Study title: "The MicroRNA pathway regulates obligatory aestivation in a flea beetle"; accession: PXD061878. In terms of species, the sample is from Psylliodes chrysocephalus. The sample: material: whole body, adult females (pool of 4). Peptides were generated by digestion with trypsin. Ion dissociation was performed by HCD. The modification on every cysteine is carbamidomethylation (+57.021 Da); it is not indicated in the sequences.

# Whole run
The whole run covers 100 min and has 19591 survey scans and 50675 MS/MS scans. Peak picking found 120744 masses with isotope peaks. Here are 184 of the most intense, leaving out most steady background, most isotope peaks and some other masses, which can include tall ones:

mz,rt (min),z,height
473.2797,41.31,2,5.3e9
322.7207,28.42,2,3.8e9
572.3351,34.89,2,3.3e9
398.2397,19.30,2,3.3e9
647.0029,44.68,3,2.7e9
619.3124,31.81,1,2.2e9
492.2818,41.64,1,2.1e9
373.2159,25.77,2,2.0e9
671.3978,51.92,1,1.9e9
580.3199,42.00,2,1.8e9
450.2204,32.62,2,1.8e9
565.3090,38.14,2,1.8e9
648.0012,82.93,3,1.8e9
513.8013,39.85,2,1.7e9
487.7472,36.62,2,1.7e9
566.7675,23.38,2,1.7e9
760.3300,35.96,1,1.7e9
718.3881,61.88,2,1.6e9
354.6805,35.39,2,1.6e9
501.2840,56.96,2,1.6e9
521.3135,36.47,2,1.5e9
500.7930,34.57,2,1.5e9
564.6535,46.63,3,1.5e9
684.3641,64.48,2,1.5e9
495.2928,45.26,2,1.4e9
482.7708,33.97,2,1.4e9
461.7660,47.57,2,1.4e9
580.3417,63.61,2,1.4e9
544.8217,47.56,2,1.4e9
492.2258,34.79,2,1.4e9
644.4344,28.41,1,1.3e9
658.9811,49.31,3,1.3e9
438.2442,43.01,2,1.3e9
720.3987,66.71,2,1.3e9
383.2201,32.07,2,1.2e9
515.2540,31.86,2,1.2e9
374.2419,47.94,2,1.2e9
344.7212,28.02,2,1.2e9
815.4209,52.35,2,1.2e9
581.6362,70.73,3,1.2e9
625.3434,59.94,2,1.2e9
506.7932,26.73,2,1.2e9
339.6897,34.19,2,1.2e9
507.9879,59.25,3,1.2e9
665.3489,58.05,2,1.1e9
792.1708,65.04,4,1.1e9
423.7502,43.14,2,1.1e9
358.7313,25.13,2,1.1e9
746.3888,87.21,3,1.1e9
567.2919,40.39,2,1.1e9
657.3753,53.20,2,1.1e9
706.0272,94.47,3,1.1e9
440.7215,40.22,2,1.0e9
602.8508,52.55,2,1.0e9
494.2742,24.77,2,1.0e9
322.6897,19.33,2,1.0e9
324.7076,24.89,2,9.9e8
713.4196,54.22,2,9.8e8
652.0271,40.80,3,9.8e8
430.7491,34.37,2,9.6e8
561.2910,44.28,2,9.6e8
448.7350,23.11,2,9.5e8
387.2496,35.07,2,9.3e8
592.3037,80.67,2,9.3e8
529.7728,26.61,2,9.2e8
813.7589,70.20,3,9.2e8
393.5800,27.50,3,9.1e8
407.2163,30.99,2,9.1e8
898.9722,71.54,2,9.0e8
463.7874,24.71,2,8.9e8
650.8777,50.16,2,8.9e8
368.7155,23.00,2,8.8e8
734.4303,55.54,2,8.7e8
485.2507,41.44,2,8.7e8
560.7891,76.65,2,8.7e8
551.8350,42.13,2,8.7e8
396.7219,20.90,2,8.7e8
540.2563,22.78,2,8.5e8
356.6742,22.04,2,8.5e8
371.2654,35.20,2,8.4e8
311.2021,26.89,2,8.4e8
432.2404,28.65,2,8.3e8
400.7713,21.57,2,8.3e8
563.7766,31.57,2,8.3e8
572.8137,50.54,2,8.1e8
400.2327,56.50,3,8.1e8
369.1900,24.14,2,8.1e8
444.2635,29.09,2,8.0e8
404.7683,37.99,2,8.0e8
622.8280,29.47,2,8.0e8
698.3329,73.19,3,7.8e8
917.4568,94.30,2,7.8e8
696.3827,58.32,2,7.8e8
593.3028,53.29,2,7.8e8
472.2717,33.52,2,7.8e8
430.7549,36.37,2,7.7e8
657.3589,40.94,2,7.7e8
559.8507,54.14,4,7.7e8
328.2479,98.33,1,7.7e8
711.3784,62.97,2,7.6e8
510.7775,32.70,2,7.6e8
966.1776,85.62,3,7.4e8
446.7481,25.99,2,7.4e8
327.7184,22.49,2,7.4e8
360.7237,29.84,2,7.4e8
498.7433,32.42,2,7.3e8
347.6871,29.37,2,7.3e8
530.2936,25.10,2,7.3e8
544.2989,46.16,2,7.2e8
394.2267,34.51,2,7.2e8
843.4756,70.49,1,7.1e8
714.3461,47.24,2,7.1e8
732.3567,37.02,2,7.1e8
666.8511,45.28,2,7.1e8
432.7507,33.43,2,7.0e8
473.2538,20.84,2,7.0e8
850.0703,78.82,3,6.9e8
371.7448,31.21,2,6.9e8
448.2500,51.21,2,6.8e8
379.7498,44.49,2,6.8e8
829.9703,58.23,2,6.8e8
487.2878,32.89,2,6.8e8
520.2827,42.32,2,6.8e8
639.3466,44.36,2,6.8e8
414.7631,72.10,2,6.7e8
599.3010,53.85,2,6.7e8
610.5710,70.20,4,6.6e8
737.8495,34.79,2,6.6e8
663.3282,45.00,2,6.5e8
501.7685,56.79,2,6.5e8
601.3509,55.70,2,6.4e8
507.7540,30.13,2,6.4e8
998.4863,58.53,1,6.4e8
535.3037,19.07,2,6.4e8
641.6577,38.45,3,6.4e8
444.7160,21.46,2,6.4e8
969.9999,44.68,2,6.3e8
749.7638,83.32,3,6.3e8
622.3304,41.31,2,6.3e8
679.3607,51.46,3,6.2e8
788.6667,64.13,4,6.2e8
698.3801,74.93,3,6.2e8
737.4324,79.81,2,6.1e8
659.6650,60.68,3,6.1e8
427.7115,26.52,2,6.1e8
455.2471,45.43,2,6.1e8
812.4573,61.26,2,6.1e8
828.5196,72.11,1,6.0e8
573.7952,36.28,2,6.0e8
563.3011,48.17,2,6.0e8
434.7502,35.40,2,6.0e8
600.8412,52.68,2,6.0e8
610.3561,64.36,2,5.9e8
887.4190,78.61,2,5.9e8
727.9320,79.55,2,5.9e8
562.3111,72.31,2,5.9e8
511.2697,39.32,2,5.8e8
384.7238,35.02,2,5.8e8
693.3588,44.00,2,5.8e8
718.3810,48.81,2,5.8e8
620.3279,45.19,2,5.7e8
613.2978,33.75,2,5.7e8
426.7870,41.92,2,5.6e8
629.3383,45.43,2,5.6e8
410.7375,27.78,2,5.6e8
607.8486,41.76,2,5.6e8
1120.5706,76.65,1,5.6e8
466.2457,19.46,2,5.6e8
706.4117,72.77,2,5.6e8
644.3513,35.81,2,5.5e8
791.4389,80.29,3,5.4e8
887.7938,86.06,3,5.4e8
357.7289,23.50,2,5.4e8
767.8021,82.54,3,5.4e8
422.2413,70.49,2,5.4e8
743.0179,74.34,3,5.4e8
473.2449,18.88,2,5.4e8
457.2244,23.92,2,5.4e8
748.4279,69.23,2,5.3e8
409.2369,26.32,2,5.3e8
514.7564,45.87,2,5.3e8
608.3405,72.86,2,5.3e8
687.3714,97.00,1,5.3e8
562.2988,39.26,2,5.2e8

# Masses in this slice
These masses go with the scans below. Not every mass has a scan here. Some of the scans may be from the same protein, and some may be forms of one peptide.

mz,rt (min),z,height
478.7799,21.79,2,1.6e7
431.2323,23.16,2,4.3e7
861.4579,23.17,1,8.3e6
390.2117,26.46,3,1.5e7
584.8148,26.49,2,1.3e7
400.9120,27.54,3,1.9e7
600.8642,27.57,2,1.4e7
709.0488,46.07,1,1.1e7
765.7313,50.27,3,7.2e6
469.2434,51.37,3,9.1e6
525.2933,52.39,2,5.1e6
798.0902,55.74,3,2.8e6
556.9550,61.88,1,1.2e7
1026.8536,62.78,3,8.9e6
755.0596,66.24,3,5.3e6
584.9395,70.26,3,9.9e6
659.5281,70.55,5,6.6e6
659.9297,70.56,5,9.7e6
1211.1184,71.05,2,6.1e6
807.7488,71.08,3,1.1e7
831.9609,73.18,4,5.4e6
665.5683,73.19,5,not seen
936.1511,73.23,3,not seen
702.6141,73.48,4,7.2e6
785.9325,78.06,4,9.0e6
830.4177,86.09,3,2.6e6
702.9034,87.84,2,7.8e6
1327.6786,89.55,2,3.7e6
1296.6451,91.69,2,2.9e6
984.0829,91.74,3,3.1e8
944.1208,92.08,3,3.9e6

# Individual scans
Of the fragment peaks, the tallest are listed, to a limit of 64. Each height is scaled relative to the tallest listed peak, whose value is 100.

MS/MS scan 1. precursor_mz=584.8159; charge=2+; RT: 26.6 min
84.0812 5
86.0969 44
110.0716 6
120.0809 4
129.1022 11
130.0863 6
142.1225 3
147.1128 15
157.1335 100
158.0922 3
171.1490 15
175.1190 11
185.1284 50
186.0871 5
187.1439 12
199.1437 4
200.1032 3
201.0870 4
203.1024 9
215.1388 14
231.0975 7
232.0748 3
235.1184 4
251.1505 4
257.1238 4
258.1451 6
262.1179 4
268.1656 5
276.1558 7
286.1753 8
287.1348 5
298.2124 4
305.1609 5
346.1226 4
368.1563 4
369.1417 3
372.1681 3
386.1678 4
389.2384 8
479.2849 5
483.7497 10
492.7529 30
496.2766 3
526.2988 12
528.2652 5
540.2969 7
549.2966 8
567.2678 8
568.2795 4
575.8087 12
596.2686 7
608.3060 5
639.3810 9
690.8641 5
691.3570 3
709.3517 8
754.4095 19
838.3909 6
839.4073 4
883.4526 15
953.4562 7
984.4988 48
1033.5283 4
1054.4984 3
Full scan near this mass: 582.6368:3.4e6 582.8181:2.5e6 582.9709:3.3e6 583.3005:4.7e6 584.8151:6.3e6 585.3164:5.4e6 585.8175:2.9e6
Fragment matches:
- y1, 147.1128
- y2, 276.1558
- y3, 389.2384
- y4, 526.2988
- y5, 639.3810
- y6, 754.4095
- y7, 883.4526
- y8, 984.4988
- y8++, 492.7529
- y9++, 549.2966
- b2, 185.1284
- b3, 286.1753
- y1-H2O, 129.1022
- y1-NH3, 130.0863
- y2-H2O, 258.1451
- y8-H2O++, 483.7497
- b3-H2O, 268.1656
- a2, 157.1335
- parent-H2O++, 575.8087
- LT-CO internal, 187.1439
- TE-CO internal, 203.1024
- LT internal, 215.1388
- TE internal, 231.0975
- LH internal, 251.1505
- TED internal, 346.1226
- imm. K-NH3, 84.0812
- imm. L/I, 86.0969
- imm. H, 110.0716
Putative IDs:
1. ALTEDLHLEK (very strong)
From: thioredoxin-disulfide reductase (NADPH) (PSYICH_LOCUS8574, A0A9P0GGZ1)

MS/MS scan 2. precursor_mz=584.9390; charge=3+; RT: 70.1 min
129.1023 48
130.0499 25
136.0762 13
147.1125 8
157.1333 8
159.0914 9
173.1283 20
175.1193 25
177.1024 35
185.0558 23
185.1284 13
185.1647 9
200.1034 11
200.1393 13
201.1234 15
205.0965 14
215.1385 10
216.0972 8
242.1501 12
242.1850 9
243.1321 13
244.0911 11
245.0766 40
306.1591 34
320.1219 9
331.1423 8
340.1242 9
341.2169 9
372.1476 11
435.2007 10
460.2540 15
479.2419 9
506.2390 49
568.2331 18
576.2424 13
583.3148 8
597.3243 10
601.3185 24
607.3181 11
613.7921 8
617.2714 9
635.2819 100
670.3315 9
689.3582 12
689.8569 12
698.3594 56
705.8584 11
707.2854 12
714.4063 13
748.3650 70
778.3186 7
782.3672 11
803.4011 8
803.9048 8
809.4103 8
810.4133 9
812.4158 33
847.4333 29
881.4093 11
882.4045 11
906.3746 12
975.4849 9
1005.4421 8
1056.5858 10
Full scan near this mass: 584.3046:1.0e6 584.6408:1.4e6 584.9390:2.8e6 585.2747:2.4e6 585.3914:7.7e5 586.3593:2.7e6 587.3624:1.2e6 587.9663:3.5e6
Fragment matches:
- y1, 175.1193
- y2, 306.1591
- y3, 435.2007
- y4, 506.2390
- y5, 635.2819
- y6, 748.3650
- y7, 847.4333
- y8, 975.4849
- b2, 205.0965
- b3, 320.1219
- b5, 576.2424
- b6, 707.2854
- b7, 778.3186
- b8, 906.3746
- b9, 1005.4421
- y5-H2O, 617.2714
- y8-H2O++, 479.2419
- a2, 177.1024
- AQ internal, 200.1034
- IE-CO internal, 215.1385
- DQ-CO internal, 216.0972
- IE internal, 243.1321
- DQ internal, 244.0911
- QMA internal, 331.1423
- QVI internal, 341.2169
Putative IDs:
1. GFDQQMAQVIEAEMR (very strong)
From: thioredoxin-disulfide reductase (NADPH) (PSYICH_LOCUS8574, A0A9P0GGZ1)

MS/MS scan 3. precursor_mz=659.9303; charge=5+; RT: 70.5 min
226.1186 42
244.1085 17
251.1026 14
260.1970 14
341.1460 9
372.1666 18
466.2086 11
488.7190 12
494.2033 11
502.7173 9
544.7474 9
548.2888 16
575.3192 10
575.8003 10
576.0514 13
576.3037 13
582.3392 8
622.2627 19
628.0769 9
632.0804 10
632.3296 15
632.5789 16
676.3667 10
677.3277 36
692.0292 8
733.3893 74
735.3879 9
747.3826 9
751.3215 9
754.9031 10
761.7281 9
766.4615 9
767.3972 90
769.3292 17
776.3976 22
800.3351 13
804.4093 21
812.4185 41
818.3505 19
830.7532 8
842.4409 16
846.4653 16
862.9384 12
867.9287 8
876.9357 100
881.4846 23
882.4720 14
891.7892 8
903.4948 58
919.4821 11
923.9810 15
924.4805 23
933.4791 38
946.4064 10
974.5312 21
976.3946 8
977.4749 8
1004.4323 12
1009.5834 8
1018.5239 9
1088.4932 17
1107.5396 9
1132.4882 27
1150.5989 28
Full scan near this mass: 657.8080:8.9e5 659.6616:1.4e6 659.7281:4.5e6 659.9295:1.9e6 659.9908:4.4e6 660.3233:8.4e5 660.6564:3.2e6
Fragment matches:
- y2, 260.1970
- y5, 582.3392
- y7, 766.4615
- y8, 881.4846
- y9, 1009.5834
- y16++, 923.9810
- y18+++, 692.0292
- y20++, 1150.5989
- y20+++, 767.3972
- y22+++, 842.4409
- b2, 251.1026
- b4, 494.2033
- b5, 622.2627
- b6, 769.3292
- b6-H2O, 751.3215
- a4, 466.2086
- PEN internal, 341.1460
- GWQ internal, 372.1666
- y16++ M+1, 924.4805
Putative IDs:
1. SYGWQFPQPENISHNWEALKDAIQGHIK at M+2 (strong)
From: thioredoxin-disulfide reductase (NADPH) (PSYICH_LOCUS8574, A0A9P0GGZ1)

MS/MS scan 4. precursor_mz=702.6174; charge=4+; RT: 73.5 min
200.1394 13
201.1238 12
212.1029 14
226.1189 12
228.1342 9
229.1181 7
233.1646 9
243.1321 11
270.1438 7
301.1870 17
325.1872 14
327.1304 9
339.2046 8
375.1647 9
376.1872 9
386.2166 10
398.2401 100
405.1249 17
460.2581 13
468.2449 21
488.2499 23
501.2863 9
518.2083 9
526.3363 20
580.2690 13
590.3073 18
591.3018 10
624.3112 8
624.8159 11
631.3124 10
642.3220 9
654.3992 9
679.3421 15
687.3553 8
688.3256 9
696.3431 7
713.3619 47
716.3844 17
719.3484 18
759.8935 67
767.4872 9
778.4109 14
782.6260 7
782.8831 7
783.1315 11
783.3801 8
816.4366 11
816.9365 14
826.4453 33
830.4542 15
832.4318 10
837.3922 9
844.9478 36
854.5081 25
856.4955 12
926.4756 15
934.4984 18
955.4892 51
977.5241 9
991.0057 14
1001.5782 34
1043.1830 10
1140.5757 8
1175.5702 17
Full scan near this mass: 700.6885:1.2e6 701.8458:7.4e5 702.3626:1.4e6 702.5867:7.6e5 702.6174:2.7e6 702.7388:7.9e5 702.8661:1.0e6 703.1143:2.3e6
Fragment matches:
- y3, 301.1870
- y4, 398.2401
- y5, 526.3363
- y6, 654.3992
- y7, 767.4872
- y8, 854.5081
- y9, 1001.5782
- y9++, 501.2863
- y13++, 716.3844
- y14++, 759.8935
- y15++, 816.4366
- y16++, 844.9478
- y17++, 926.4756
- y18++, 991.0057
- b3, 375.1647
- b4, 488.2499
- b6, 642.3220
- b7, 713.3619
- b8, 826.4453
- b9, 955.4892
- b11, 1175.5702
- b6-H2O, 624.3112
- b7-NH3, 696.3431
- a4, 460.2581
- NI-CO internal, 200.1394
- IS internal, 201.1238
- PN internal, 212.1029
- PGA internal, 226.1189
- NI internal, 228.1342
- DI internal, 229.1181
- LE internal, 243.1321
- PNI internal, 325.1872
- IPGA internal, 339.2046
- DIF internal, 376.1872
- SSDD internal, 405.1249
- PGALE internal, 468.2449
- PGALEY internal, 631.3124
- y15++ M+1, 816.9365
Putative IDs:
1. YPNIPGALEYGISSDDIFSLQKPPGK at M+1 (very strong)
From: thioredoxin-disulfide reductase (NADPH) (PSYICH_LOCUS8574, A0A9P0GGZ1)

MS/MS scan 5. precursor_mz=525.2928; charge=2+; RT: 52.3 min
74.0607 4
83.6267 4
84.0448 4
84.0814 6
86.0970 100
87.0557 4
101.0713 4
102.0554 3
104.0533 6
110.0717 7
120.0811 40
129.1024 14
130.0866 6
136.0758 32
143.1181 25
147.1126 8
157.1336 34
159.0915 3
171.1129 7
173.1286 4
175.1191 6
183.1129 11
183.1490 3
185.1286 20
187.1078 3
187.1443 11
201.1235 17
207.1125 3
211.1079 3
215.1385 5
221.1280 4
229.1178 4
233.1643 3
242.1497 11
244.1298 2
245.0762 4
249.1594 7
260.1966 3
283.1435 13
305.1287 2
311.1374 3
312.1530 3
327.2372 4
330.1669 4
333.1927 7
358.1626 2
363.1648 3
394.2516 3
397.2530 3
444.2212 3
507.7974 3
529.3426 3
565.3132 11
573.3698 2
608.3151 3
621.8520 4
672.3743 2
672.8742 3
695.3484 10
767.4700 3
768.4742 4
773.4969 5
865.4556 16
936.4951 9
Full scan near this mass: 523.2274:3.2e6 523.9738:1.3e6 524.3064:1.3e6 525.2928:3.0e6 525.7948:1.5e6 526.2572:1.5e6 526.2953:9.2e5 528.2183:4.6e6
Fragment matches:
- y1, 147.1126
- y2, 333.1927
- y4, 608.3151
- y5, 695.3484
- y7, 865.4556
- y8, 936.4951
- b2, 185.1286
- b3, 242.1497
- y1-H2O, 129.1024
- y1-NH3, 130.0866
- y3-NH3, 444.2212
- a2, 157.1336
- GL-CO internal, 143.1181
- GL internal, 171.1129
- LS-CO internal, 173.1286
- LS-H2O internal, 183.1129
- LS internal, 201.1235
- SFQ internal, 363.1648
- imm. Q-NH3, 84.0448
- imm. K-NH3, 84.0814
- imm. L/I, 86.0970
- imm. Q, 101.0713
- imm. F, 120.0811
- imm. W, 159.0915
Putative IDs:
1. LAGLSFQWK (very strong)
From: Protein yellow (PSYICH_LOCUS2014, A0A9P0G5F6)

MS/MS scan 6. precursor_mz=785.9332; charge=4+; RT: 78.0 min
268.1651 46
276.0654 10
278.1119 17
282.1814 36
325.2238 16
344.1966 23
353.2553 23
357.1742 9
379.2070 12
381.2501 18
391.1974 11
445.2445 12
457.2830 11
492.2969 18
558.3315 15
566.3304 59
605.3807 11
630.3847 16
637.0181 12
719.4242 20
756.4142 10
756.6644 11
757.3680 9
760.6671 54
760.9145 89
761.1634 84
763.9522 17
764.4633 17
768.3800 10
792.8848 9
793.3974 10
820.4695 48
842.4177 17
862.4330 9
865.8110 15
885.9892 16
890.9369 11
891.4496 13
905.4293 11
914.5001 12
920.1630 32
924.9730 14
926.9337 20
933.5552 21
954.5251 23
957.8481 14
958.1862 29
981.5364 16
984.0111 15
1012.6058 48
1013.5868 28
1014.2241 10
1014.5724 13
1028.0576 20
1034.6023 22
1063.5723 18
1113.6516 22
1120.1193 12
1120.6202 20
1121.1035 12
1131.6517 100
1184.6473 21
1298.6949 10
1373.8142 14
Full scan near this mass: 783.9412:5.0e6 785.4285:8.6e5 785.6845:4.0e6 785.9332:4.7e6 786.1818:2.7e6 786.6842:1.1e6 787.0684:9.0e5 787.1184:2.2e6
Fragment matches:
- y3, 379.2070
- y4, 492.2969
- y5, 605.3807
- y6, 719.4242
- y7, 820.4695
- y8, 933.5552
- y9, 1034.6023
- y10, 1131.6517
- y10++, 566.3304
- y11++, 630.3847
- y14++, 763.9522
- y16++, 885.9892
- y17++, 954.5251
- y18++, 1028.0576
- y19++, 1063.5723
- y20++, 1120.1193
- y21++, 1184.6473
- y23+++, 865.8110
- y24+++, 920.1630
- y25+++, 957.8481
- y26+++, 981.5364
- y27++++, 760.6671
- b3, 268.1651
- b4, 381.2501
- b9, 1013.5868
- b15++, 842.4177
- b16++, 890.9369
- y10-H2O, 1113.6516
- a4, 353.2553
- YN internal, 278.1119
- PAI internal, 282.1814
- PVK internal, 325.2238
- IYN internal, 391.1974
- PAIY internal, 445.2445
- y27++++ M+1, 760.9145
- y27++++ M+2, 761.1634
- y25+++ M+1, 958.1862
- y20++ M+1, 1120.6202
Putative IDs:
1. VPAIYNIELAFHEDAPVKPTITNLLFGR at M+2 (strong)
From: Phospholipid/glycerol acyltransferase domain-containing protein (PSYICH_LOCUS5858, A0A9P0GCU9)

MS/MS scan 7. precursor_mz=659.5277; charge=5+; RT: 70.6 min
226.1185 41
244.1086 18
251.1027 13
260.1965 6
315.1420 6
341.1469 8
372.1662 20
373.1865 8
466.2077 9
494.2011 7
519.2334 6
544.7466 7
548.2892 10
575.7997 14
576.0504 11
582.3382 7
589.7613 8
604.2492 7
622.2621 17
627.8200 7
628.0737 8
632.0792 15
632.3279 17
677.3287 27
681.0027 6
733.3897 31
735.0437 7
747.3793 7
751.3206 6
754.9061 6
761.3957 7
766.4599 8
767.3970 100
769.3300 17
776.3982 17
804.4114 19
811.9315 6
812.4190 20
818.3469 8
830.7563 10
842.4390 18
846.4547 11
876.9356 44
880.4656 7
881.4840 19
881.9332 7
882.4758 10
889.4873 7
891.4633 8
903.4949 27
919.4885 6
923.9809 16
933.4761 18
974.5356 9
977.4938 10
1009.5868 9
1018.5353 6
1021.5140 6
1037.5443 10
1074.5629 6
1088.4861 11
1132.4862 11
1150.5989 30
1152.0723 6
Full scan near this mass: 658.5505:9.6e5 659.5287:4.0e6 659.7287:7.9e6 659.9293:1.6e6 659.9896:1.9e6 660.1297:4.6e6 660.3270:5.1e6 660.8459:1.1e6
Fragment matches:
- y2, 260.1965
- y5, 582.3382
- y7, 766.4599
- y8, 881.4840
- y9, 1009.5868
- y13++, 754.9061
- y14++, 811.9315
- y15++, 880.4656
- y16++, 923.9809
- y18++, 1037.5443
- y19+++, 735.0437
- y20++, 1150.5989
- y20+++, 767.3970
- y22+++, 842.4390
- y23+++, 891.4633
- b2, 251.1027
- b4, 494.2011
- b5, 622.2621
- b6, 769.3300
- b5-H2O, 604.2492
- b6-H2O, 751.3206
- a4, 466.2077
- PEN internal, 341.1469
- GWQ internal, 372.1662
- QFP internal, 373.1865
- GWQF internal, 519.2334
Putative IDs:
1. SYGWQFPQPENISHNWEALKDAIQGHIK (very strong)
From: thioredoxin-disulfide reductase (NADPH) (PSYICH_LOCUS8574, A0A9P0GGZ1)

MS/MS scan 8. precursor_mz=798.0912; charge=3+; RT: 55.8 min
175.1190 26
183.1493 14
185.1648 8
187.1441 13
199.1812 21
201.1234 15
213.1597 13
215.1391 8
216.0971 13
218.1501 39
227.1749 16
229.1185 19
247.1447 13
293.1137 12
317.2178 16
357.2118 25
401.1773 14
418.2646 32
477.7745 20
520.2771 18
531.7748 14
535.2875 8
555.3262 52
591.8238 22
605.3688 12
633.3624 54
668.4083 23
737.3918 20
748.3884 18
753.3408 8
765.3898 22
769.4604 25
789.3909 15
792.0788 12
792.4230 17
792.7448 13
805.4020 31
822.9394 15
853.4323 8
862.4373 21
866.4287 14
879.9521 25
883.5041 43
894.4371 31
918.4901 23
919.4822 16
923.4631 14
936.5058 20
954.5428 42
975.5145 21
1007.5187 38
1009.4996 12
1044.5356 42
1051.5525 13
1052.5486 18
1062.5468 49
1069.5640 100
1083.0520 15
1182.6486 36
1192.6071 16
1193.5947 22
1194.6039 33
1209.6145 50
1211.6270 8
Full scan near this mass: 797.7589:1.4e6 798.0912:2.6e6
Fragment matches:
- y2, 218.1501
- y3, 317.2178
- y4, 418.2646
- y5, 555.3262
- y6, 668.4083
- y7, 769.4604
- y8, 883.5041
- y9, 954.5428
- y9++, 477.7745
- y10, 1069.5640
- y10++, 535.2875
- y11, 1182.6486
- y11++, 591.8238
- y14++, 737.3918
- y17++, 879.9521
- y18++, 936.5058
- b3, 357.2118
- b4, 520.2771
- b5, 633.3624
- b6, 748.3884
- b7, 805.4020
- b8, 918.4901
- b9, 975.5145
- b10, 1062.5468
- b10++, 531.7748
- b11, 1209.6145
- b16++, 862.4373
- y2-NH3, 201.1234
- y10-H2O, 1051.5525
- y10-NH3, 1052.5486
- y19-NH3++, 1009.4996
- b10-H2O, 1044.5356
- b11-NH3, 1192.6071
- b16-H2O++, 853.4323
- a5, 605.3688
- parent-NH3+++, 792.0788
- TI-CO internal, 187.1441
- TI internal, 215.1391
- NT internal, 216.0971
- VE internal, 229.1185
- EY internal, 293.1137
Putative IDs:
1. KVEYIN(deam)GLGSFLDANTIHTVAK at M+1 (strong)
From: thioredoxin-disulfide reductase (NADPH) (PSYICH_LOCUS8574, A0A9P0GGZ1)

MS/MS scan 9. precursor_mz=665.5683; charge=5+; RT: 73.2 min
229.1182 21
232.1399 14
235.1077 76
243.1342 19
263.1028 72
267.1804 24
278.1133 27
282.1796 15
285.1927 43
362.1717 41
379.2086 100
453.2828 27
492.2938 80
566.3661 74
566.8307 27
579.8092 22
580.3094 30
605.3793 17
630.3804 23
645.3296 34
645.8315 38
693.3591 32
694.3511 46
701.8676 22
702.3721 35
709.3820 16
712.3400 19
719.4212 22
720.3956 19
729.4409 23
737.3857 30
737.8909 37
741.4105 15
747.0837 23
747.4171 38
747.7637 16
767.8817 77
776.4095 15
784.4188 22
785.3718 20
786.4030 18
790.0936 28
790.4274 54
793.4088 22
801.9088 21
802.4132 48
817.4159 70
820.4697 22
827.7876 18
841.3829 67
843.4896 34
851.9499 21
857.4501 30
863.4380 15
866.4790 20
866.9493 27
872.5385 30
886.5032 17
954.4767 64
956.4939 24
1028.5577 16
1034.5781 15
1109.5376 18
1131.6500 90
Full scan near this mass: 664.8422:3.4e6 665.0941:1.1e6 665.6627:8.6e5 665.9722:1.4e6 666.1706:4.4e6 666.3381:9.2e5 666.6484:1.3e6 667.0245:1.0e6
Fragment matches:
- y2, 232.1399
- y3, 379.2086
- y4, 492.2938
- y5, 605.3793
- y6, 719.4212
- y7, 820.4697
- y10, 1131.6500
- y11++, 630.3804
- y19+++, 709.3820
- y20+++, 747.0837
- y21+++, 790.0936
- y22+++, 827.7876
- b3, 285.1927
- b5, 453.2828
- b6, 566.3661
- b7, 729.4409
- b3-H2O, 267.1804
- PAI internal, 282.1796
- y20+++ M+1, 747.4171
- y21+++ M+1, 790.4274
Putative IDs:
1. GKVPAIYNIELAFHEDAPVKPTITNLLFGR (very strong)
From: Phospholipid/glycerol acyltransferase domain-containing protein (PSYICH_LOCUS5858, A0A9P0GCU9)

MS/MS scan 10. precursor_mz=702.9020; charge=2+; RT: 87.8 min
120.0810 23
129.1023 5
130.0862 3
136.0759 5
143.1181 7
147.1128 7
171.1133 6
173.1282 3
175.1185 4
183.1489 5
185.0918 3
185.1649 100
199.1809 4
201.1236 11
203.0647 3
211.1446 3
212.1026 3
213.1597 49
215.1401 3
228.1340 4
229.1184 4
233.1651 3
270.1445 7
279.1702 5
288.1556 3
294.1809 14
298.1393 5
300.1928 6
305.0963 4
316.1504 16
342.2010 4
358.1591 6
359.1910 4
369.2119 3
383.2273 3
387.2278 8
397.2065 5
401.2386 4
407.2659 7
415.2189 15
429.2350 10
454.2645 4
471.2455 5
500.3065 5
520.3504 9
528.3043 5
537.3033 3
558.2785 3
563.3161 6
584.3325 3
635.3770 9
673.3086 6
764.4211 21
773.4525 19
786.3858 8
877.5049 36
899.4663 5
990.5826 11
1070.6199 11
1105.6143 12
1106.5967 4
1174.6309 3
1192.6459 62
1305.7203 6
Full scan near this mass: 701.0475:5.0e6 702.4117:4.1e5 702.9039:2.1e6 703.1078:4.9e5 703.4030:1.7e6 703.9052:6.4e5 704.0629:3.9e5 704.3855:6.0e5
Fragment matches:
- y1, 147.1128
- y2, 294.1809
- y3, 407.2659
- y4, 520.3504
- y5, 635.3770
- y6, 764.4211
- y7, 877.5049
- y8, 990.5826
- y9, 1105.6143
- y10, 1192.6459
- y11, 1305.7203
- b2, 213.1597
- b3, 300.1928
- b4, 415.2189
- b5, 528.3043
- y1-H2O, 129.1023
- y1-NH3, 130.0862
- y10-H2O, 1174.6309
- b4-H2O, 397.2065
- a2, 185.1649
- a5, 500.3065
- LS-CO internal, 173.1282
- LS internal, 201.1236
- SD internal, 203.0647
- DI internal, 229.1184
- LSD-H2O internal, 298.1393
- LSD internal, 316.1504
- DIL internal, 342.2010
- LED internal, 358.1591
- LSDI internal, 429.2350
- DILE internal, 471.2455
- imm. F, 120.0810
Putative IDs:
1. VLSDILEDLLFK (very strong)
From: Uncharacterized protein (PSYICH_LOCUS670, A0A9P0CHR3)

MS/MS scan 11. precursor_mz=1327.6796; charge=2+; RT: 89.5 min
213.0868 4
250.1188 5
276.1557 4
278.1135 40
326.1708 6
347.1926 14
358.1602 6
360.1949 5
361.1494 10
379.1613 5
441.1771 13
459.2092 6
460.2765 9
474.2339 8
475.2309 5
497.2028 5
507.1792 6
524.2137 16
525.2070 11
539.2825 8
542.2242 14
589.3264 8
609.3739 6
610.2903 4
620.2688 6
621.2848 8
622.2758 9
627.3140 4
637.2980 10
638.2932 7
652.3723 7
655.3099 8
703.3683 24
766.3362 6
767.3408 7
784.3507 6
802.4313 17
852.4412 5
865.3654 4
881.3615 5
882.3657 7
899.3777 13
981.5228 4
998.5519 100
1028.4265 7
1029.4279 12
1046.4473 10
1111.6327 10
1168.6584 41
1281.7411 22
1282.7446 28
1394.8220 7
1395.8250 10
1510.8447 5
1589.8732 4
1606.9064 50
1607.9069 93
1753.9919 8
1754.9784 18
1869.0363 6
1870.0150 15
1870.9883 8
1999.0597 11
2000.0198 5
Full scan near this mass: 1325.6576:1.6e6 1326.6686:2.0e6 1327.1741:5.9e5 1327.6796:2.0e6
Fragment matches: nothing assigned
Putative IDs: not identified

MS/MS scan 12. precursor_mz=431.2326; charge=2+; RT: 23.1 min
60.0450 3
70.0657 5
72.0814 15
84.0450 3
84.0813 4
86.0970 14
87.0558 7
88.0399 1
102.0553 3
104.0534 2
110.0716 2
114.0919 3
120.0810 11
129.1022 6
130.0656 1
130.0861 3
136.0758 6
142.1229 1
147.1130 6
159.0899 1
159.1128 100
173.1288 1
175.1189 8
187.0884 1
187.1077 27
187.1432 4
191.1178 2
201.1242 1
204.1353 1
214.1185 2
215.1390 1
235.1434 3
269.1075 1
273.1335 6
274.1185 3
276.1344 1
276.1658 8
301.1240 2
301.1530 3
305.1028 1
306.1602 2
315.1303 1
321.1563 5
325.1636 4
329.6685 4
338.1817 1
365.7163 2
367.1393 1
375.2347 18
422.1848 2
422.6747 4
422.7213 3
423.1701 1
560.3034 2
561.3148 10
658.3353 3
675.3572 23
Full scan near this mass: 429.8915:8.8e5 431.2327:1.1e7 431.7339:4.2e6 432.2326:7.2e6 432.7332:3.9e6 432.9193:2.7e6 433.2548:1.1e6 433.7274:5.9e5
Fragment matches:
- y1, 175.1189
- y2, 276.1658
- y3, 375.2347
- y4, 561.3148
- y5, 675.3572
- y5++, 338.1817
- b2, 187.1077
- b3, 301.1530
- y5-NH3, 658.3353
- y5-NH3++, 329.6685
- a1, 60.0450
- a2, 159.1128
- parent-NH3++, 422.7213
- VT-CO internal, 173.1288
- VT internal, 201.1242
- VN internal, 214.1185
- imm. V, 72.0814
- imm. N, 87.0558
- imm. W, 159.0899
Putative IDs:
1. SVNWVTR (very strong)
From: thioredoxin-disulfide reductase (NADPH) (PSYICH_LOCUS8574, A0A9P0GGZ1)

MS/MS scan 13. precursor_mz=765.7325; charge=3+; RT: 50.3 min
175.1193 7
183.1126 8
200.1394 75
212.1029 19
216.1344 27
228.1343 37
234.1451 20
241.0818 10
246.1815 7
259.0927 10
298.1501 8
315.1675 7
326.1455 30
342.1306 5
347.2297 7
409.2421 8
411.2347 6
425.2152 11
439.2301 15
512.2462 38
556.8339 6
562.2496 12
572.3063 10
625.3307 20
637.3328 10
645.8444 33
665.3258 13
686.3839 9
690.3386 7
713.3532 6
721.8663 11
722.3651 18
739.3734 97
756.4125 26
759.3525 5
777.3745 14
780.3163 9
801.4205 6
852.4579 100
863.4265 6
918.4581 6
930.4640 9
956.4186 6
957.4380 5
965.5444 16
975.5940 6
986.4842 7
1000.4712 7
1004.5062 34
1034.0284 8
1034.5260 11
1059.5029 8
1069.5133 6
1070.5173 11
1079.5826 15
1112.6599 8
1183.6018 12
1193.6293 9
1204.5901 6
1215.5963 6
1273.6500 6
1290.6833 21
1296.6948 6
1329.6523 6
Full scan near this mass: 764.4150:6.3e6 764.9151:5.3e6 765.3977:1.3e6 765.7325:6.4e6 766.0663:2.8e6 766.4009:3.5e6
Fragment matches:
- y1, 175.1193
- y3, 425.2152
- y4, 512.2462
- y5, 625.3307
- y6, 739.3734
- y7, 852.4579
- y8, 965.5444
- y9, 1079.5826
- y10, 1193.6293
- y11, 1290.6833
- y11++, 645.8444
- y18++, 1034.0284
- b2, 228.1343
- b3, 315.1675
- b9, 1004.5062
- b11, 1215.5963
- b12, 1329.6523
- b12++, 665.3258
- b13++, 721.8663
- y11-NH3, 1273.6500
- y11-NH3++, 637.3328
- b13-NH3++, 713.3532
- a2, 200.1394
- PN internal, 212.1029
- SK internal, 216.1344
- PNN internal, 326.1455
- PNNL internal, 439.2301
- PFSTE internal, 562.2496
- b13++ M+1, 722.3651
- y18++ M+1, 1034.5260
Putative IDs:
1. NISKPFSTEPNNLINLSSYR at M+1 (very strong)
From: Large ribosomal subunit protein eL28 (PSYICH_LOCUS15557, A0A9P0D847)

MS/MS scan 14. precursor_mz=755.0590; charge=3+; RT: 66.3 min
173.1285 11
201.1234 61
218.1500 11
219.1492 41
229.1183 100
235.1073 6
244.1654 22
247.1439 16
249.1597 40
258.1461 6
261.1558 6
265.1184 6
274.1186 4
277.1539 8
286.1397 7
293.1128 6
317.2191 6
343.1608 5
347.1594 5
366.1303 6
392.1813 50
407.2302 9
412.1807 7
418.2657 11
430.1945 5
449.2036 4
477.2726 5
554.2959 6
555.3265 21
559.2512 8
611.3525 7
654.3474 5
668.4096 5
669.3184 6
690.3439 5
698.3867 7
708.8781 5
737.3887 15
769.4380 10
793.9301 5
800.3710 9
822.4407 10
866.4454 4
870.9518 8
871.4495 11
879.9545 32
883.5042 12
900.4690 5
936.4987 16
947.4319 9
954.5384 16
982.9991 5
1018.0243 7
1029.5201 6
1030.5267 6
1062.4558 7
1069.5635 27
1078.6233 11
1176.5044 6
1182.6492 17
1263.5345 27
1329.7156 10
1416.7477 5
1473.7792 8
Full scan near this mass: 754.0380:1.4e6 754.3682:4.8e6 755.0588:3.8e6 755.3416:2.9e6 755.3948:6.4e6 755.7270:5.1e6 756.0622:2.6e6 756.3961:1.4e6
Fragment matches:
- y2, 218.1500
- y3, 317.2191
- y4, 418.2657
- y5, 555.3265
- y6, 668.4096
- y8, 883.5042
- y9, 954.5384
- y10, 1069.5635
- y11, 1182.6492
- y12, 1329.7156
- y13, 1416.7477
- y13++, 708.8781
- y14, 1473.7792
- y14++, 737.3887
- y15++, 793.9301
- y16++, 822.4407
- y17++, 879.9545
- y18++, 936.4987
- y19++, 1018.0243
- b2, 229.1183
- b3, 392.1813
- y17-H2O++, 870.9518
- y17-NH3++, 871.4495
- a2, 201.1234
- SF internal, 235.1073
- YI-CO internal, 249.1597
- LGS internal, 258.1461
- EY-CO internal, 265.1184
- YI internal, 277.1539
- IN(deam)G internal, 286.1397
- EY internal, 293.1128
- N(deam)GLG internal, 343.1608
- YIN(deam)G internal, 449.2036
Putative IDs:
1. VEYIN(deam)GLGSFLDANTIHTVAK (very strong)
From: thioredoxin-disulfide reductase (NADPH) (PSYICH_LOCUS8574, A0A9P0GGZ1)

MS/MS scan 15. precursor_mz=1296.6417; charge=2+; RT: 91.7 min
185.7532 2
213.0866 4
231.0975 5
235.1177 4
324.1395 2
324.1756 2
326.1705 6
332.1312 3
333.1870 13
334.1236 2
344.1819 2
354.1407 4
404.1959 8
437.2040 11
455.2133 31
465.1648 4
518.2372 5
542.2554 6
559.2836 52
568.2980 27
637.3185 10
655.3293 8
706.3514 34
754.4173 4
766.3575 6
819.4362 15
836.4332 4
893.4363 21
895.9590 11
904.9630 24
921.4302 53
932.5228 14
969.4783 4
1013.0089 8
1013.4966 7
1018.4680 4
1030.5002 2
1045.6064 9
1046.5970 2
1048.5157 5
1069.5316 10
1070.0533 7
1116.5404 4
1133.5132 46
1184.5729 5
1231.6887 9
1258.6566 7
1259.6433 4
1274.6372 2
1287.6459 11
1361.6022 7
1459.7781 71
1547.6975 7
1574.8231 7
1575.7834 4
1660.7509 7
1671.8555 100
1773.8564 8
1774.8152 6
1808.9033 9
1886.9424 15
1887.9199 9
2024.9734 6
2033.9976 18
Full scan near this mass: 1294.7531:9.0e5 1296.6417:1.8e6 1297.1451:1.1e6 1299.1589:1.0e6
Fragment matches:
- y3, 333.1870
- y5, 559.2836
- y6, 706.3514
- y7, 819.4362
- y8, 932.5228
- y9, 1045.6064
- y10, 1231.6887
- y12, 1459.7781
- y13, 1574.8231
- y14, 1671.8555
- y14++, 836.4332
- y15, 1808.9033
- y15++, 904.9630
- y16++, 969.4783
- y17, 2024.9734
- y17++, 1013.0089
- y18++, 1069.5316
- y20++, 1184.5729
- b3, 326.1705
- b4, 455.2133
- b5, 568.2980
- b6, 655.3293
- b8, 921.4302
- b9, 1018.4680
- b10, 1133.5132
- b12, 1361.6022
- b13, 1547.6975
- b14, 1660.7509
- b15, 1773.8564
- b16, 1886.9424
- b17, 2033.9976
- y5-NH3, 542.2554
- y15-H2O++, 895.9590
- b4-H2O, 437.2040
- b6-H2O, 637.3185
- b7-H2O, 766.3575
- a8, 893.4363
- parent-H2O++, 1287.6459
- PD internal, 213.0866
- TE internal, 231.0975
- HP internal, 235.1177
- ITE internal, 344.1819
- SEH internal, 354.1407
Putative IDs:
1. (pyro)-QITELSEHPDPMWLLLFPEGTR (very strong)
From: Phospholipid/glycerol acyltransferase domain-containing protein (PSYICH_LOCUS5858, A0A9P0GCU9)

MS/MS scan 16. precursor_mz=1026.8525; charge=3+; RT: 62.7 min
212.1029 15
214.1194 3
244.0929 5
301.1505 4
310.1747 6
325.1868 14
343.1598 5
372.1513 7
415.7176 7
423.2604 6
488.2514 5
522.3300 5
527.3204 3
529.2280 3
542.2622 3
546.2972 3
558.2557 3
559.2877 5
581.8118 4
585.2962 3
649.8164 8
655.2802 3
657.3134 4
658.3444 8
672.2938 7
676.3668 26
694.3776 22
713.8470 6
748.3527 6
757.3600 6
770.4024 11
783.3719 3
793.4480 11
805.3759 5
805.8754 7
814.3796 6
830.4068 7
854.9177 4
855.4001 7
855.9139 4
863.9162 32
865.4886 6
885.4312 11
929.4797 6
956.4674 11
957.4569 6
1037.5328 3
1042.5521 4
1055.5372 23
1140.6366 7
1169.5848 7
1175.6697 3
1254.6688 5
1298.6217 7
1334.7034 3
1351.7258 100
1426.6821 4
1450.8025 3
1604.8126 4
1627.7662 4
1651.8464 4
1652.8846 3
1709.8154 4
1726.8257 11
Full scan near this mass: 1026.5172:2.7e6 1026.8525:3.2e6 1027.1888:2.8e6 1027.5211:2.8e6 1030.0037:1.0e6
Fragment matches:
- y2, 310.1747
- y3, 423.2604
- y4, 522.3300
- y6, 694.3776
- y7, 793.4480
- y10, 1140.6366
- y11, 1254.6688
- y12, 1351.7258
- y12++, 676.3668
- y13, 1450.8025
- y15, 1651.8464
- b4, 343.1598
- b6, 529.2280
- b7, 657.3134
- b8, 770.4024
- b9, 885.4312
- b10, 956.4674
- b11, 1055.5372
- b12, 1169.5848
- b12++, 585.2962
- b13, 1298.6217
- b13++, 649.8164
- b14, 1426.6821
- b14++, 713.8470
- b15++, 757.3600
- b16, 1627.7662
- b16++, 814.3796
- b17, 1726.8257
- b17++, 863.9162
- y12-NH3, 1334.7034
- b11-H2O, 1037.5328
- b15-H2O++, 748.3527
- b16-H2O++, 805.3759
- b16-NH3++, 805.8754
- b17-NH3, 1709.8154
- b17-H2O++, 854.9177
- b17-NH3++, 855.4001
- PN internal, 212.1029
- VN internal, 214.1194
- NE internal, 244.0929
- SNV internal, 301.1505
- PNI internal, 325.1868
- NEQ internal, 372.1513
- PNIY internal, 488.2514
- PNIYA internal, 559.2877
Putative IDs:
1. VAGDGEKIDAVNEQSNVPNIYAVGDVLYK at M+1 (very strong)
From: thioredoxin-disulfide reductase (NADPH) (PSYICH_LOCUS8574, A0A9P0GGZ1)

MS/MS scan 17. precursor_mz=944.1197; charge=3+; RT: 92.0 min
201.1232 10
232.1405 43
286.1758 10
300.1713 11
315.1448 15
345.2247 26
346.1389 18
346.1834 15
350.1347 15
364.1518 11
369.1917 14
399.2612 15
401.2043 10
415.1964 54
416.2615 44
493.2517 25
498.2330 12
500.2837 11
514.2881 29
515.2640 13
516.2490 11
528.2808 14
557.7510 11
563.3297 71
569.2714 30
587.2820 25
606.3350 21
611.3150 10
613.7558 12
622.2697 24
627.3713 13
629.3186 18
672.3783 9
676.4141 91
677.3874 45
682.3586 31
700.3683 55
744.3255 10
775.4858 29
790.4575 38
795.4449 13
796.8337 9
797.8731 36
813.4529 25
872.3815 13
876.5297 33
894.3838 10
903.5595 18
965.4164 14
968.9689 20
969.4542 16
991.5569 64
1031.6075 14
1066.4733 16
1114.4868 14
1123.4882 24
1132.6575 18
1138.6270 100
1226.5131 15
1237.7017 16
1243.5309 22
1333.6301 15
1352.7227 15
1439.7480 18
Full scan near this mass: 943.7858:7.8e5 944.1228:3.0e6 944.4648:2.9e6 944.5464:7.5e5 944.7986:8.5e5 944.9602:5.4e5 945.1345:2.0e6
Fragment matches:
- y2, 232.1405
- y3, 345.2247
- y4, 416.2615
- y5, 563.3297
- y6, 676.4141
- y7, 775.4858
- y8, 876.5297
- y9, 991.5569
- y10, 1138.6270
- y11, 1237.7017
- y12, 1352.7227
- y13, 1439.7480
- b2, 201.1232
- b4, 515.2640
- b6, 744.3255
- b7, 872.3815
- b9, 1114.4868
- b10, 1243.5309
- b3-H2O, 369.1917
- b4-NH3, 498.2330
- b10-NH3, 1226.5131
- WQ internal, 315.1448
- EFS-H2O internal, 346.1389
- FSD internal, 350.1347
- EFS internal, 364.1518
Putative IDs:
1. VTWQNDQNQEFSDVFDTVLFAIGR at M+1 (very strong)
From: thioredoxin-disulfide reductase (NADPH) (PSYICH_LOCUS8574, A0A9P0GGZ1)

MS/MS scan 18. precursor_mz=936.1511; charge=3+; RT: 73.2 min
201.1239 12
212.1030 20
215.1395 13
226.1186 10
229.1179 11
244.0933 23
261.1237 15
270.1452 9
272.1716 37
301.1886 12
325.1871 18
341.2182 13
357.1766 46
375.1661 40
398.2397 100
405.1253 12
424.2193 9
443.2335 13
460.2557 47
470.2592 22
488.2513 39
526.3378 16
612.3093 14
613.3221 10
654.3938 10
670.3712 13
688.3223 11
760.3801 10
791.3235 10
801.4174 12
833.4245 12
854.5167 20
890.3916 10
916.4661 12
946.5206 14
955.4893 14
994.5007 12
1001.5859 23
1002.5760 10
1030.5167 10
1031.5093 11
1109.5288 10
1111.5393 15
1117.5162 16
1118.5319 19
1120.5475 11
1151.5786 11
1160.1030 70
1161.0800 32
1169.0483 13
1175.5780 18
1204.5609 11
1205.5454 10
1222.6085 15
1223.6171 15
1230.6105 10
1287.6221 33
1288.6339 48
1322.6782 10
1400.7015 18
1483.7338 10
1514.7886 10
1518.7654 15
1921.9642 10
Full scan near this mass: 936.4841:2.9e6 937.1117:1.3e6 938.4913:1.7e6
Fragment matches:
- y3, 301.1886
- y4, 398.2397
- y5, 526.3378
- y6, 654.3938
- y8, 854.5167
- y9, 1001.5859
- y14, 1518.7654
- y22++, 1160.1030
- b2, 261.1237
- b3, 375.1661
- b4, 488.2513
- b9, 955.4893
- b10, 1118.5319
- b11, 1175.5780
- b12, 1288.6339
- y22-NH3++, 1151.5786
- a4, 460.2557
- PGA internal, 226.1186
- PNI internal, 325.1871
- SSDD internal, 405.1253
Putative IDs:
1. YPNIPGALEYGISSDDIFSLQKPPGK (very strong)
From: thioredoxin-disulfide reductase (NADPH) (PSYICH_LOCUS8574, A0A9P0GGZ1)

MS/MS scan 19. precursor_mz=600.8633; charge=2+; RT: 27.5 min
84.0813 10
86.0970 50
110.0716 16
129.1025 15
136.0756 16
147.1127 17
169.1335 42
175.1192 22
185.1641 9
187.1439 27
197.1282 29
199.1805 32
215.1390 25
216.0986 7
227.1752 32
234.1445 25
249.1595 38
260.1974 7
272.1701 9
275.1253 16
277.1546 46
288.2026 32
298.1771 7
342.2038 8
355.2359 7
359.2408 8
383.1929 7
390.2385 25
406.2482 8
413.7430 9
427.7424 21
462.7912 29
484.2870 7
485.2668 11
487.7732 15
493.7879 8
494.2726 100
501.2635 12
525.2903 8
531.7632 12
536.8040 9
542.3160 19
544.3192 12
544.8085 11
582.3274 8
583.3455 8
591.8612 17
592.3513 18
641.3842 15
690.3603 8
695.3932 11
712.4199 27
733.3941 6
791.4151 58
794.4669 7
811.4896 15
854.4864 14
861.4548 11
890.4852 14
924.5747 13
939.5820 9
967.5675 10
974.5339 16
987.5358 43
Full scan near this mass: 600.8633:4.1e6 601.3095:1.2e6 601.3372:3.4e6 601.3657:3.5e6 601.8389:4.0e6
Fragment matches:
- y1, 175.1192
- y2, 272.1701
- y5, 542.3160
- y6, 641.3842
- y7, 712.4199
- y8, 811.4896
- y8++, 406.2482
- y9, 924.5747
- y9++, 462.7912
- b2, 277.1546
- b3, 390.2385
- y5-NH3, 525.2903
- y7-NH3, 695.3932
- y8-NH3, 794.4669
- a2, 249.1595
- parent-H2O++, 591.8612
- parent-NH3++, 592.3513
- imm. L/I, 86.0970
- imm. Y, 136.0756
Putative IDs:
1. YILVAVGGRPR (very strong)
From: thioredoxin-disulfide reductase (NADPH) (PSYICH_LOCUS8574, A0A9P0GGZ1)

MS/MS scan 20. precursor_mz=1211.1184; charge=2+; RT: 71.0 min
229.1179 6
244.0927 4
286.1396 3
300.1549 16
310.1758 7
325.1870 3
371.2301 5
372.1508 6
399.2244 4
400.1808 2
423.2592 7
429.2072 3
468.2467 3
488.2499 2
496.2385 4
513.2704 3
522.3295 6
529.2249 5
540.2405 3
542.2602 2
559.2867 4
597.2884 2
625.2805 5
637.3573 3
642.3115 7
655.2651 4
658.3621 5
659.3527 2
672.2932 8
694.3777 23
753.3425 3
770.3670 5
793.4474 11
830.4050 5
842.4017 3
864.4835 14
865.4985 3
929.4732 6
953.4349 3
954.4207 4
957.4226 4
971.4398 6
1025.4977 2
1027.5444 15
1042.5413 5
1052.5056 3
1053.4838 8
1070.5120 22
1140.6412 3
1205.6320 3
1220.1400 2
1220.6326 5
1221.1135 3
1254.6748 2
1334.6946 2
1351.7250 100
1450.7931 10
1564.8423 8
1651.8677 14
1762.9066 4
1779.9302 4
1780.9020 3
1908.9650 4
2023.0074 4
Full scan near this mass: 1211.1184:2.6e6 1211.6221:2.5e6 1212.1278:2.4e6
Fragment matches:
- y2, 310.1758
- y3, 423.2592
- y4, 522.3295
- y5, 637.3573
- y6, 694.3777
- y7, 793.4474
- y8, 864.4835
- y9, 1027.5444
- y10, 1140.6412
- y11, 1254.6748
- y12, 1351.7250
- y13, 1450.7931
- y14, 1564.8423
- y15, 1651.8677
- y16, 1779.9302
- y17, 1908.9650
- y18, 2023.0074
- b2, 229.1179
- b3, 300.1549
- b4, 399.2244
- b5, 513.2704
- b6, 642.3115
- b7, 770.3670
- b9, 971.4398
- b10, 1070.5120
- y12-NH3, 1334.6946
- y16-NH3, 1762.9066
- b5-NH3, 496.2385
- b6-NH3, 625.2805
- b7-NH3, 753.3425
- b9-H2O, 953.4349
- b9-NH3, 954.4207
- b10-H2O, 1052.5056
- b10-NH3, 1053.4838
- a4, 371.2301
- NE internal, 244.0927
- DAV internal, 286.1396
- PNI internal, 325.1870
- NEQ internal, 372.1508
- DAVN internal, 400.1808
- QSNV internal, 429.2072
- PNIY internal, 488.2499
- PNIYA internal, 559.2867
Putative IDs:
1. IDAVNEQSNVPNIYAVGDVLYK (very strong)
From: thioredoxin-disulfide reductase (NADPH) (PSYICH_LOCUS8574, A0A9P0GGZ1)

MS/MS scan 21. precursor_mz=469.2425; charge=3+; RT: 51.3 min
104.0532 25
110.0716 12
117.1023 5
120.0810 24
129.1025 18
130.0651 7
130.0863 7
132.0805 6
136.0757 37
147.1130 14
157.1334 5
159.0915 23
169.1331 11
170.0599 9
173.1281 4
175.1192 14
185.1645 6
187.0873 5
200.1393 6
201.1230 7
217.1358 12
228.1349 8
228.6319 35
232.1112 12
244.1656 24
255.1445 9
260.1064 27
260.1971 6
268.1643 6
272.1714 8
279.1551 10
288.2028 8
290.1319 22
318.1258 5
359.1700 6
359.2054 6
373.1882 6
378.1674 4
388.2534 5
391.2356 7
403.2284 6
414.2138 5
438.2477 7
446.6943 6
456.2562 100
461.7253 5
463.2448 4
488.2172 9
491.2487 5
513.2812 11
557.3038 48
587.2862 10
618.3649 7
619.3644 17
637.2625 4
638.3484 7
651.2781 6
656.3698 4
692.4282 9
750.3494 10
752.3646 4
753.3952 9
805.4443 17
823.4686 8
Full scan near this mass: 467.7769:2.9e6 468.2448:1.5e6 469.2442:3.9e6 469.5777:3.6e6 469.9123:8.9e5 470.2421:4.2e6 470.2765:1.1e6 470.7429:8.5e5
Fragment matches:
- y1, 175.1192
- y2, 272.1714
- y3, 359.2054
- y4, 456.2562
- y4++, 228.6319
- y5, 557.3038
- y5++, 279.1551
- y6, 656.3698
- b2, 260.1064
- b5, 587.2862
- b6, 750.3494
- y2-NH3, 255.1445
- y4-H2O, 438.2477
- a2, 232.1112
- VT-CO internal, 173.1281
- VT internal, 201.1230
- CVL internal, 373.1882
- DYV internal, 378.1674
- CVLD internal, 488.2172
- VLDY internal, 491.2487
- imm. Y, 136.0757
Putative IDs:
1. VCVLDYVTPSPR (very strong)
From: thioredoxin-disulfide reductase (NADPH) (PSYICH_LOCUS8574, A0A9P0GGZ1)

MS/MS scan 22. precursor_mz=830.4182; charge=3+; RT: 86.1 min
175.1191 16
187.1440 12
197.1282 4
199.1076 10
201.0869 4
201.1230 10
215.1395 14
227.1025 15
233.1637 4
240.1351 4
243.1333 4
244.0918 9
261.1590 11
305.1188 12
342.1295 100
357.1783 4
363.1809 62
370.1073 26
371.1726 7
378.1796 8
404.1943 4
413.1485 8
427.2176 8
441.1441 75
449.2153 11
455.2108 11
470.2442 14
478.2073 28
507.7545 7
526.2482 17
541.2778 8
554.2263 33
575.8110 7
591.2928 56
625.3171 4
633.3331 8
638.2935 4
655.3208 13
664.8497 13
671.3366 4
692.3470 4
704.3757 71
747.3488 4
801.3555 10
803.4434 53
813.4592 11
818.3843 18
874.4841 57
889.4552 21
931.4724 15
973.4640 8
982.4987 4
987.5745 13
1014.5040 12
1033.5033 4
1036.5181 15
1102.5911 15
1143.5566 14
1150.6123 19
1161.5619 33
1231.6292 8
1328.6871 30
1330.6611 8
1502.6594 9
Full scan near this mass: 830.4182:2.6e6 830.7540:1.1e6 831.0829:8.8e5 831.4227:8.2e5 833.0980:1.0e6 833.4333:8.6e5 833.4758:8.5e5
Fragment matches:
- y1, 175.1191
- y3, 363.1809
- y4, 478.2073
- y5, 591.2928
- y6, 704.3757
- y7, 803.4434
- y8, 874.4841
- y9, 987.5745
- y10, 1102.5911
- y11, 1231.6292
- y12, 1328.6871
- y12++, 664.8497
- b3, 240.1351
- b4, 371.1726
- b5, 470.2442
- b6, 541.2778
- b7, 655.3208
- b8, 818.3843
- b9, 931.4724
- b11, 1161.5619
- b7-NH3, 638.2935
- b8-NH3, 801.3555
- b10-H2O, 1014.5040
- b11-H2O, 1143.5566
- LT-CO internal, 187.1440
- LT-H2O internal, 197.1282
- EP-CO internal, 199.1076
- LT internal, 215.1395
- EP internal, 227.1025
- PED internal, 342.1295
- PEDL internal, 455.2108
- PEDLA internal, 526.2482
- PEDLAV internal, 625.3171
Putative IDs:
1. APAMVANYLTEPEDLAVLIDGMR (very strong)
From: Glucose-methanol-choline oxidoreductase N-terminal domain-containing protein (PSYICH_LOCUS2984, A0A9P0CIF5)

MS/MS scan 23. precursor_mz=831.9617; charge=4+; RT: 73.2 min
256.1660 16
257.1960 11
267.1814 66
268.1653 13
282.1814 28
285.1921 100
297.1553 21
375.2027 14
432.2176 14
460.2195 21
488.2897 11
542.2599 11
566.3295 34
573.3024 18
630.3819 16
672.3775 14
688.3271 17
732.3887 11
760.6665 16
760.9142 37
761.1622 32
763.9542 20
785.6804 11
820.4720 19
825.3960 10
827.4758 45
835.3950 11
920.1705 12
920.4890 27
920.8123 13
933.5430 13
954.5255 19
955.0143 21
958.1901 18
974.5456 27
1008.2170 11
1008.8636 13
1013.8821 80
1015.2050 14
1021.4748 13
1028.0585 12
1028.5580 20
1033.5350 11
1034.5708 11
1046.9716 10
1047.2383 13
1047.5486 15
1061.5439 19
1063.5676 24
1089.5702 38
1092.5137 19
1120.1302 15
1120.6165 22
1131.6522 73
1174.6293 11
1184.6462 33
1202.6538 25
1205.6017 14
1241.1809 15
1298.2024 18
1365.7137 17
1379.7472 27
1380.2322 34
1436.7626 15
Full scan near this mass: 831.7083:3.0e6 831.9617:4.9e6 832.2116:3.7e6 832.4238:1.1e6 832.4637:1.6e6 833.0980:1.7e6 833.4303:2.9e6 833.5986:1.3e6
Fragment matches:
- y7, 820.4720
- y8, 933.5430
- y10, 1131.6522
- y10++, 566.3295
- y11++, 630.3819
- y14++, 763.9542
- y17++, 954.5255
- y18++, 1028.0585
- y19++, 1063.5676
- y20++, 1120.1302
- y21++, 1184.6462
- y22++, 1241.1809
- y23++, 1298.2024
- y24++, 1379.7472
- y24+++, 920.1705
- y27+++, 1013.8821
- y27++++, 760.6665
- b3, 285.1921
- b3-H2O, 267.1814
- b3-NH3, 268.1653
- a3, 257.1960
- PAI internal, 282.1814
- NLLF internal, 488.2897
- PAIYNI internal, 672.3775
- y27++++ M+1, 760.9142
- y27++++ M+2, 761.1622
- y18++ M+1, 1028.5580
Putative IDs:
1. GKVPAIYNIELAFHEDAPVKPTITNLLFGR at M+1 (strong)
2. GKVPAIYN(deam)IELAFHEDAPVKPTITNLLFGR (very weak)
Deamidation and a 13C precursor both add about 1 Da.
From: Phospholipid/glycerol acyltransferase domain-containing protein (PSYICH_LOCUS5858, A0A9P0GCU9)

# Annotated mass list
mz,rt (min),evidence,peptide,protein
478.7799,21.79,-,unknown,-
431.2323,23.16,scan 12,SVNWVTR,thioredoxin-disulfide reductase (NADPH) (A0A9P0GGZ1)
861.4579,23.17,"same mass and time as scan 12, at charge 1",SVNWVTR,thioredoxin-disulfide reductase (NADPH) (A0A9P0GGZ1)
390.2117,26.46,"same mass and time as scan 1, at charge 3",ALTEDLHLEK,thioredoxin-disulfide reductase (NADPH) (A0A9P0GGZ1)
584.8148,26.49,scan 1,ALTEDLHLEK,thioredoxin-disulfide reductase (NADPH) (A0A9P0GGZ1)
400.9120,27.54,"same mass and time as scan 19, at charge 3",YILVAVGGRPR,thioredoxin-disulfide reductase (NADPH) (A0A9P0GGZ1)
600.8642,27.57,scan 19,YILVAVGGRPR,thioredoxin-disulfide reductase (NADPH) (A0A9P0GGZ1)
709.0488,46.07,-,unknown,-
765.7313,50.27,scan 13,NISKPFSTEPNNLINLSSYR at M+1,Large ribosomal subunit protein eL28 (A0A9P0D847)
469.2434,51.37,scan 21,VCVLDYVTPSPR,thioredoxin-disulfide reductase (NADPH) (A0A9P0GGZ1)
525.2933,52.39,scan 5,LAGLSFQWK,Protein yellow (A0A9P0G5F6)
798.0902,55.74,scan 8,KVEYIN(deam)GLGSFLDANTIHTVAK at M+1,thioredoxin-disulfide reductase (NADPH) (A0A9P0GGZ1)
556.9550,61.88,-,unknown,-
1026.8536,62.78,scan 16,VAGDGEKIDAVNEQSNVPNIYAVGDVLYK at M+1,thioredoxin-disulfide reductase (NADPH) (A0A9P0GGZ1)
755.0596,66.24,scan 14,VEYIN(deam)GLGSFLDANTIHTVAK,thioredoxin-disulfide reductase (NADPH) (A0A9P0GGZ1)
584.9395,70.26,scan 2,GFDQQMAQVIEAEMR,thioredoxin-disulfide reductase (NADPH) (A0A9P0GGZ1)
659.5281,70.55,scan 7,SYGWQFPQPENISHNWEALKDAIQGHIK,thioredoxin-disulfide reductase (NADPH) (A0A9P0GGZ1)
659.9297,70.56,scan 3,SYGWQFPQPENISHNWEALKDAIQGHIK at M+2,thioredoxin-disulfide reductase (NADPH) (A0A9P0GGZ1)
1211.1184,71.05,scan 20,IDAVNEQSNVPNIYAVGDVLYK,thioredoxin-disulfide reductase (NADPH) (A0A9P0GGZ1)
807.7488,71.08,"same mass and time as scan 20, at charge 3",IDAVNEQSNVPNIYAVGDVLYK,thioredoxin-disulfide reductase (NADPH) (A0A9P0GGZ1)
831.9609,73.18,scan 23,GKVPAIYNIELAFHEDAPVKPTITNLLFGR at M+1,Phospholipid/glycerol acyltransferase domain-containing protein (A0A9P0GCU9)
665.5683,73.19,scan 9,GKVPAIYNIELAFHEDAPVKPTITNLLFGR,Phospholipid/glycerol acyltransferase domain-containing protein (A0A9P0GCU9)
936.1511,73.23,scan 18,YPNIPGALEYGISSDDIFSLQKPPGK,thioredoxin-disulfide reductase (NADPH) (A0A9P0GGZ1)
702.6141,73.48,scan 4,YPNIPGALEYGISSDDIFSLQKPPGK at M+1,thioredoxin-disulfide reductase (NADPH) (A0A9P0GGZ1)
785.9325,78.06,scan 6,VPAIYNIELAFHEDAPVKPTITNLLFGR at M+2,Phospholipid/glycerol acyltransferase domain-containing protein (A0A9P0GCU9)
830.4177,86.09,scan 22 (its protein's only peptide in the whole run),APAMVANYLTEPEDLAVLIDGMR,Glucose-methanol-choline oxidoreductase N-terminal domain-containing protein (A0A9P0CIF5) (rests on one peptide)
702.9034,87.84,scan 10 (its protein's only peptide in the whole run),VLSDILEDLLFK,Uncharacterized protein (A0A9P0CHR3) (rests on one peptide)
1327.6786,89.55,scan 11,unknown,-
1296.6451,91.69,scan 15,(pyro)-QITELSEHPDPMWLLLFPEGTR,Phospholipid/glycerol acyltransferase domain-containing protein (A0A9P0GCU9)
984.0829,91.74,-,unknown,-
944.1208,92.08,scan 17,VTWQNDQNQEFSDVFDTVLFAIGR at M+1,thioredoxin-disulfide reductase (NADPH) (A0A9P0GGZ1)

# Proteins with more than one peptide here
- Scans 1, 2, 3, 4, 7, 8, 12, 14, 16, 17, 18, 19, 20 and 21: 12 peptides of thioredoxin-disulfide reductase (NADPH) (PSYICH_LOCUS8574, A0A9P0GGZ1). These scans cover residues 83-94, 130-164, 171-192, 202-238, 273-287, 312-335, 337-346 and 351-379 of its 540 residues.
- Scans 6, 9, 15 and 23: 3 peptides of Phospholipid/glycerol acyltransferase domain-containing protein (PSYICH_LOCUS5858, A0A9P0GCU9). These scans cover residues 161-182 and 223-252 of its 389 residues.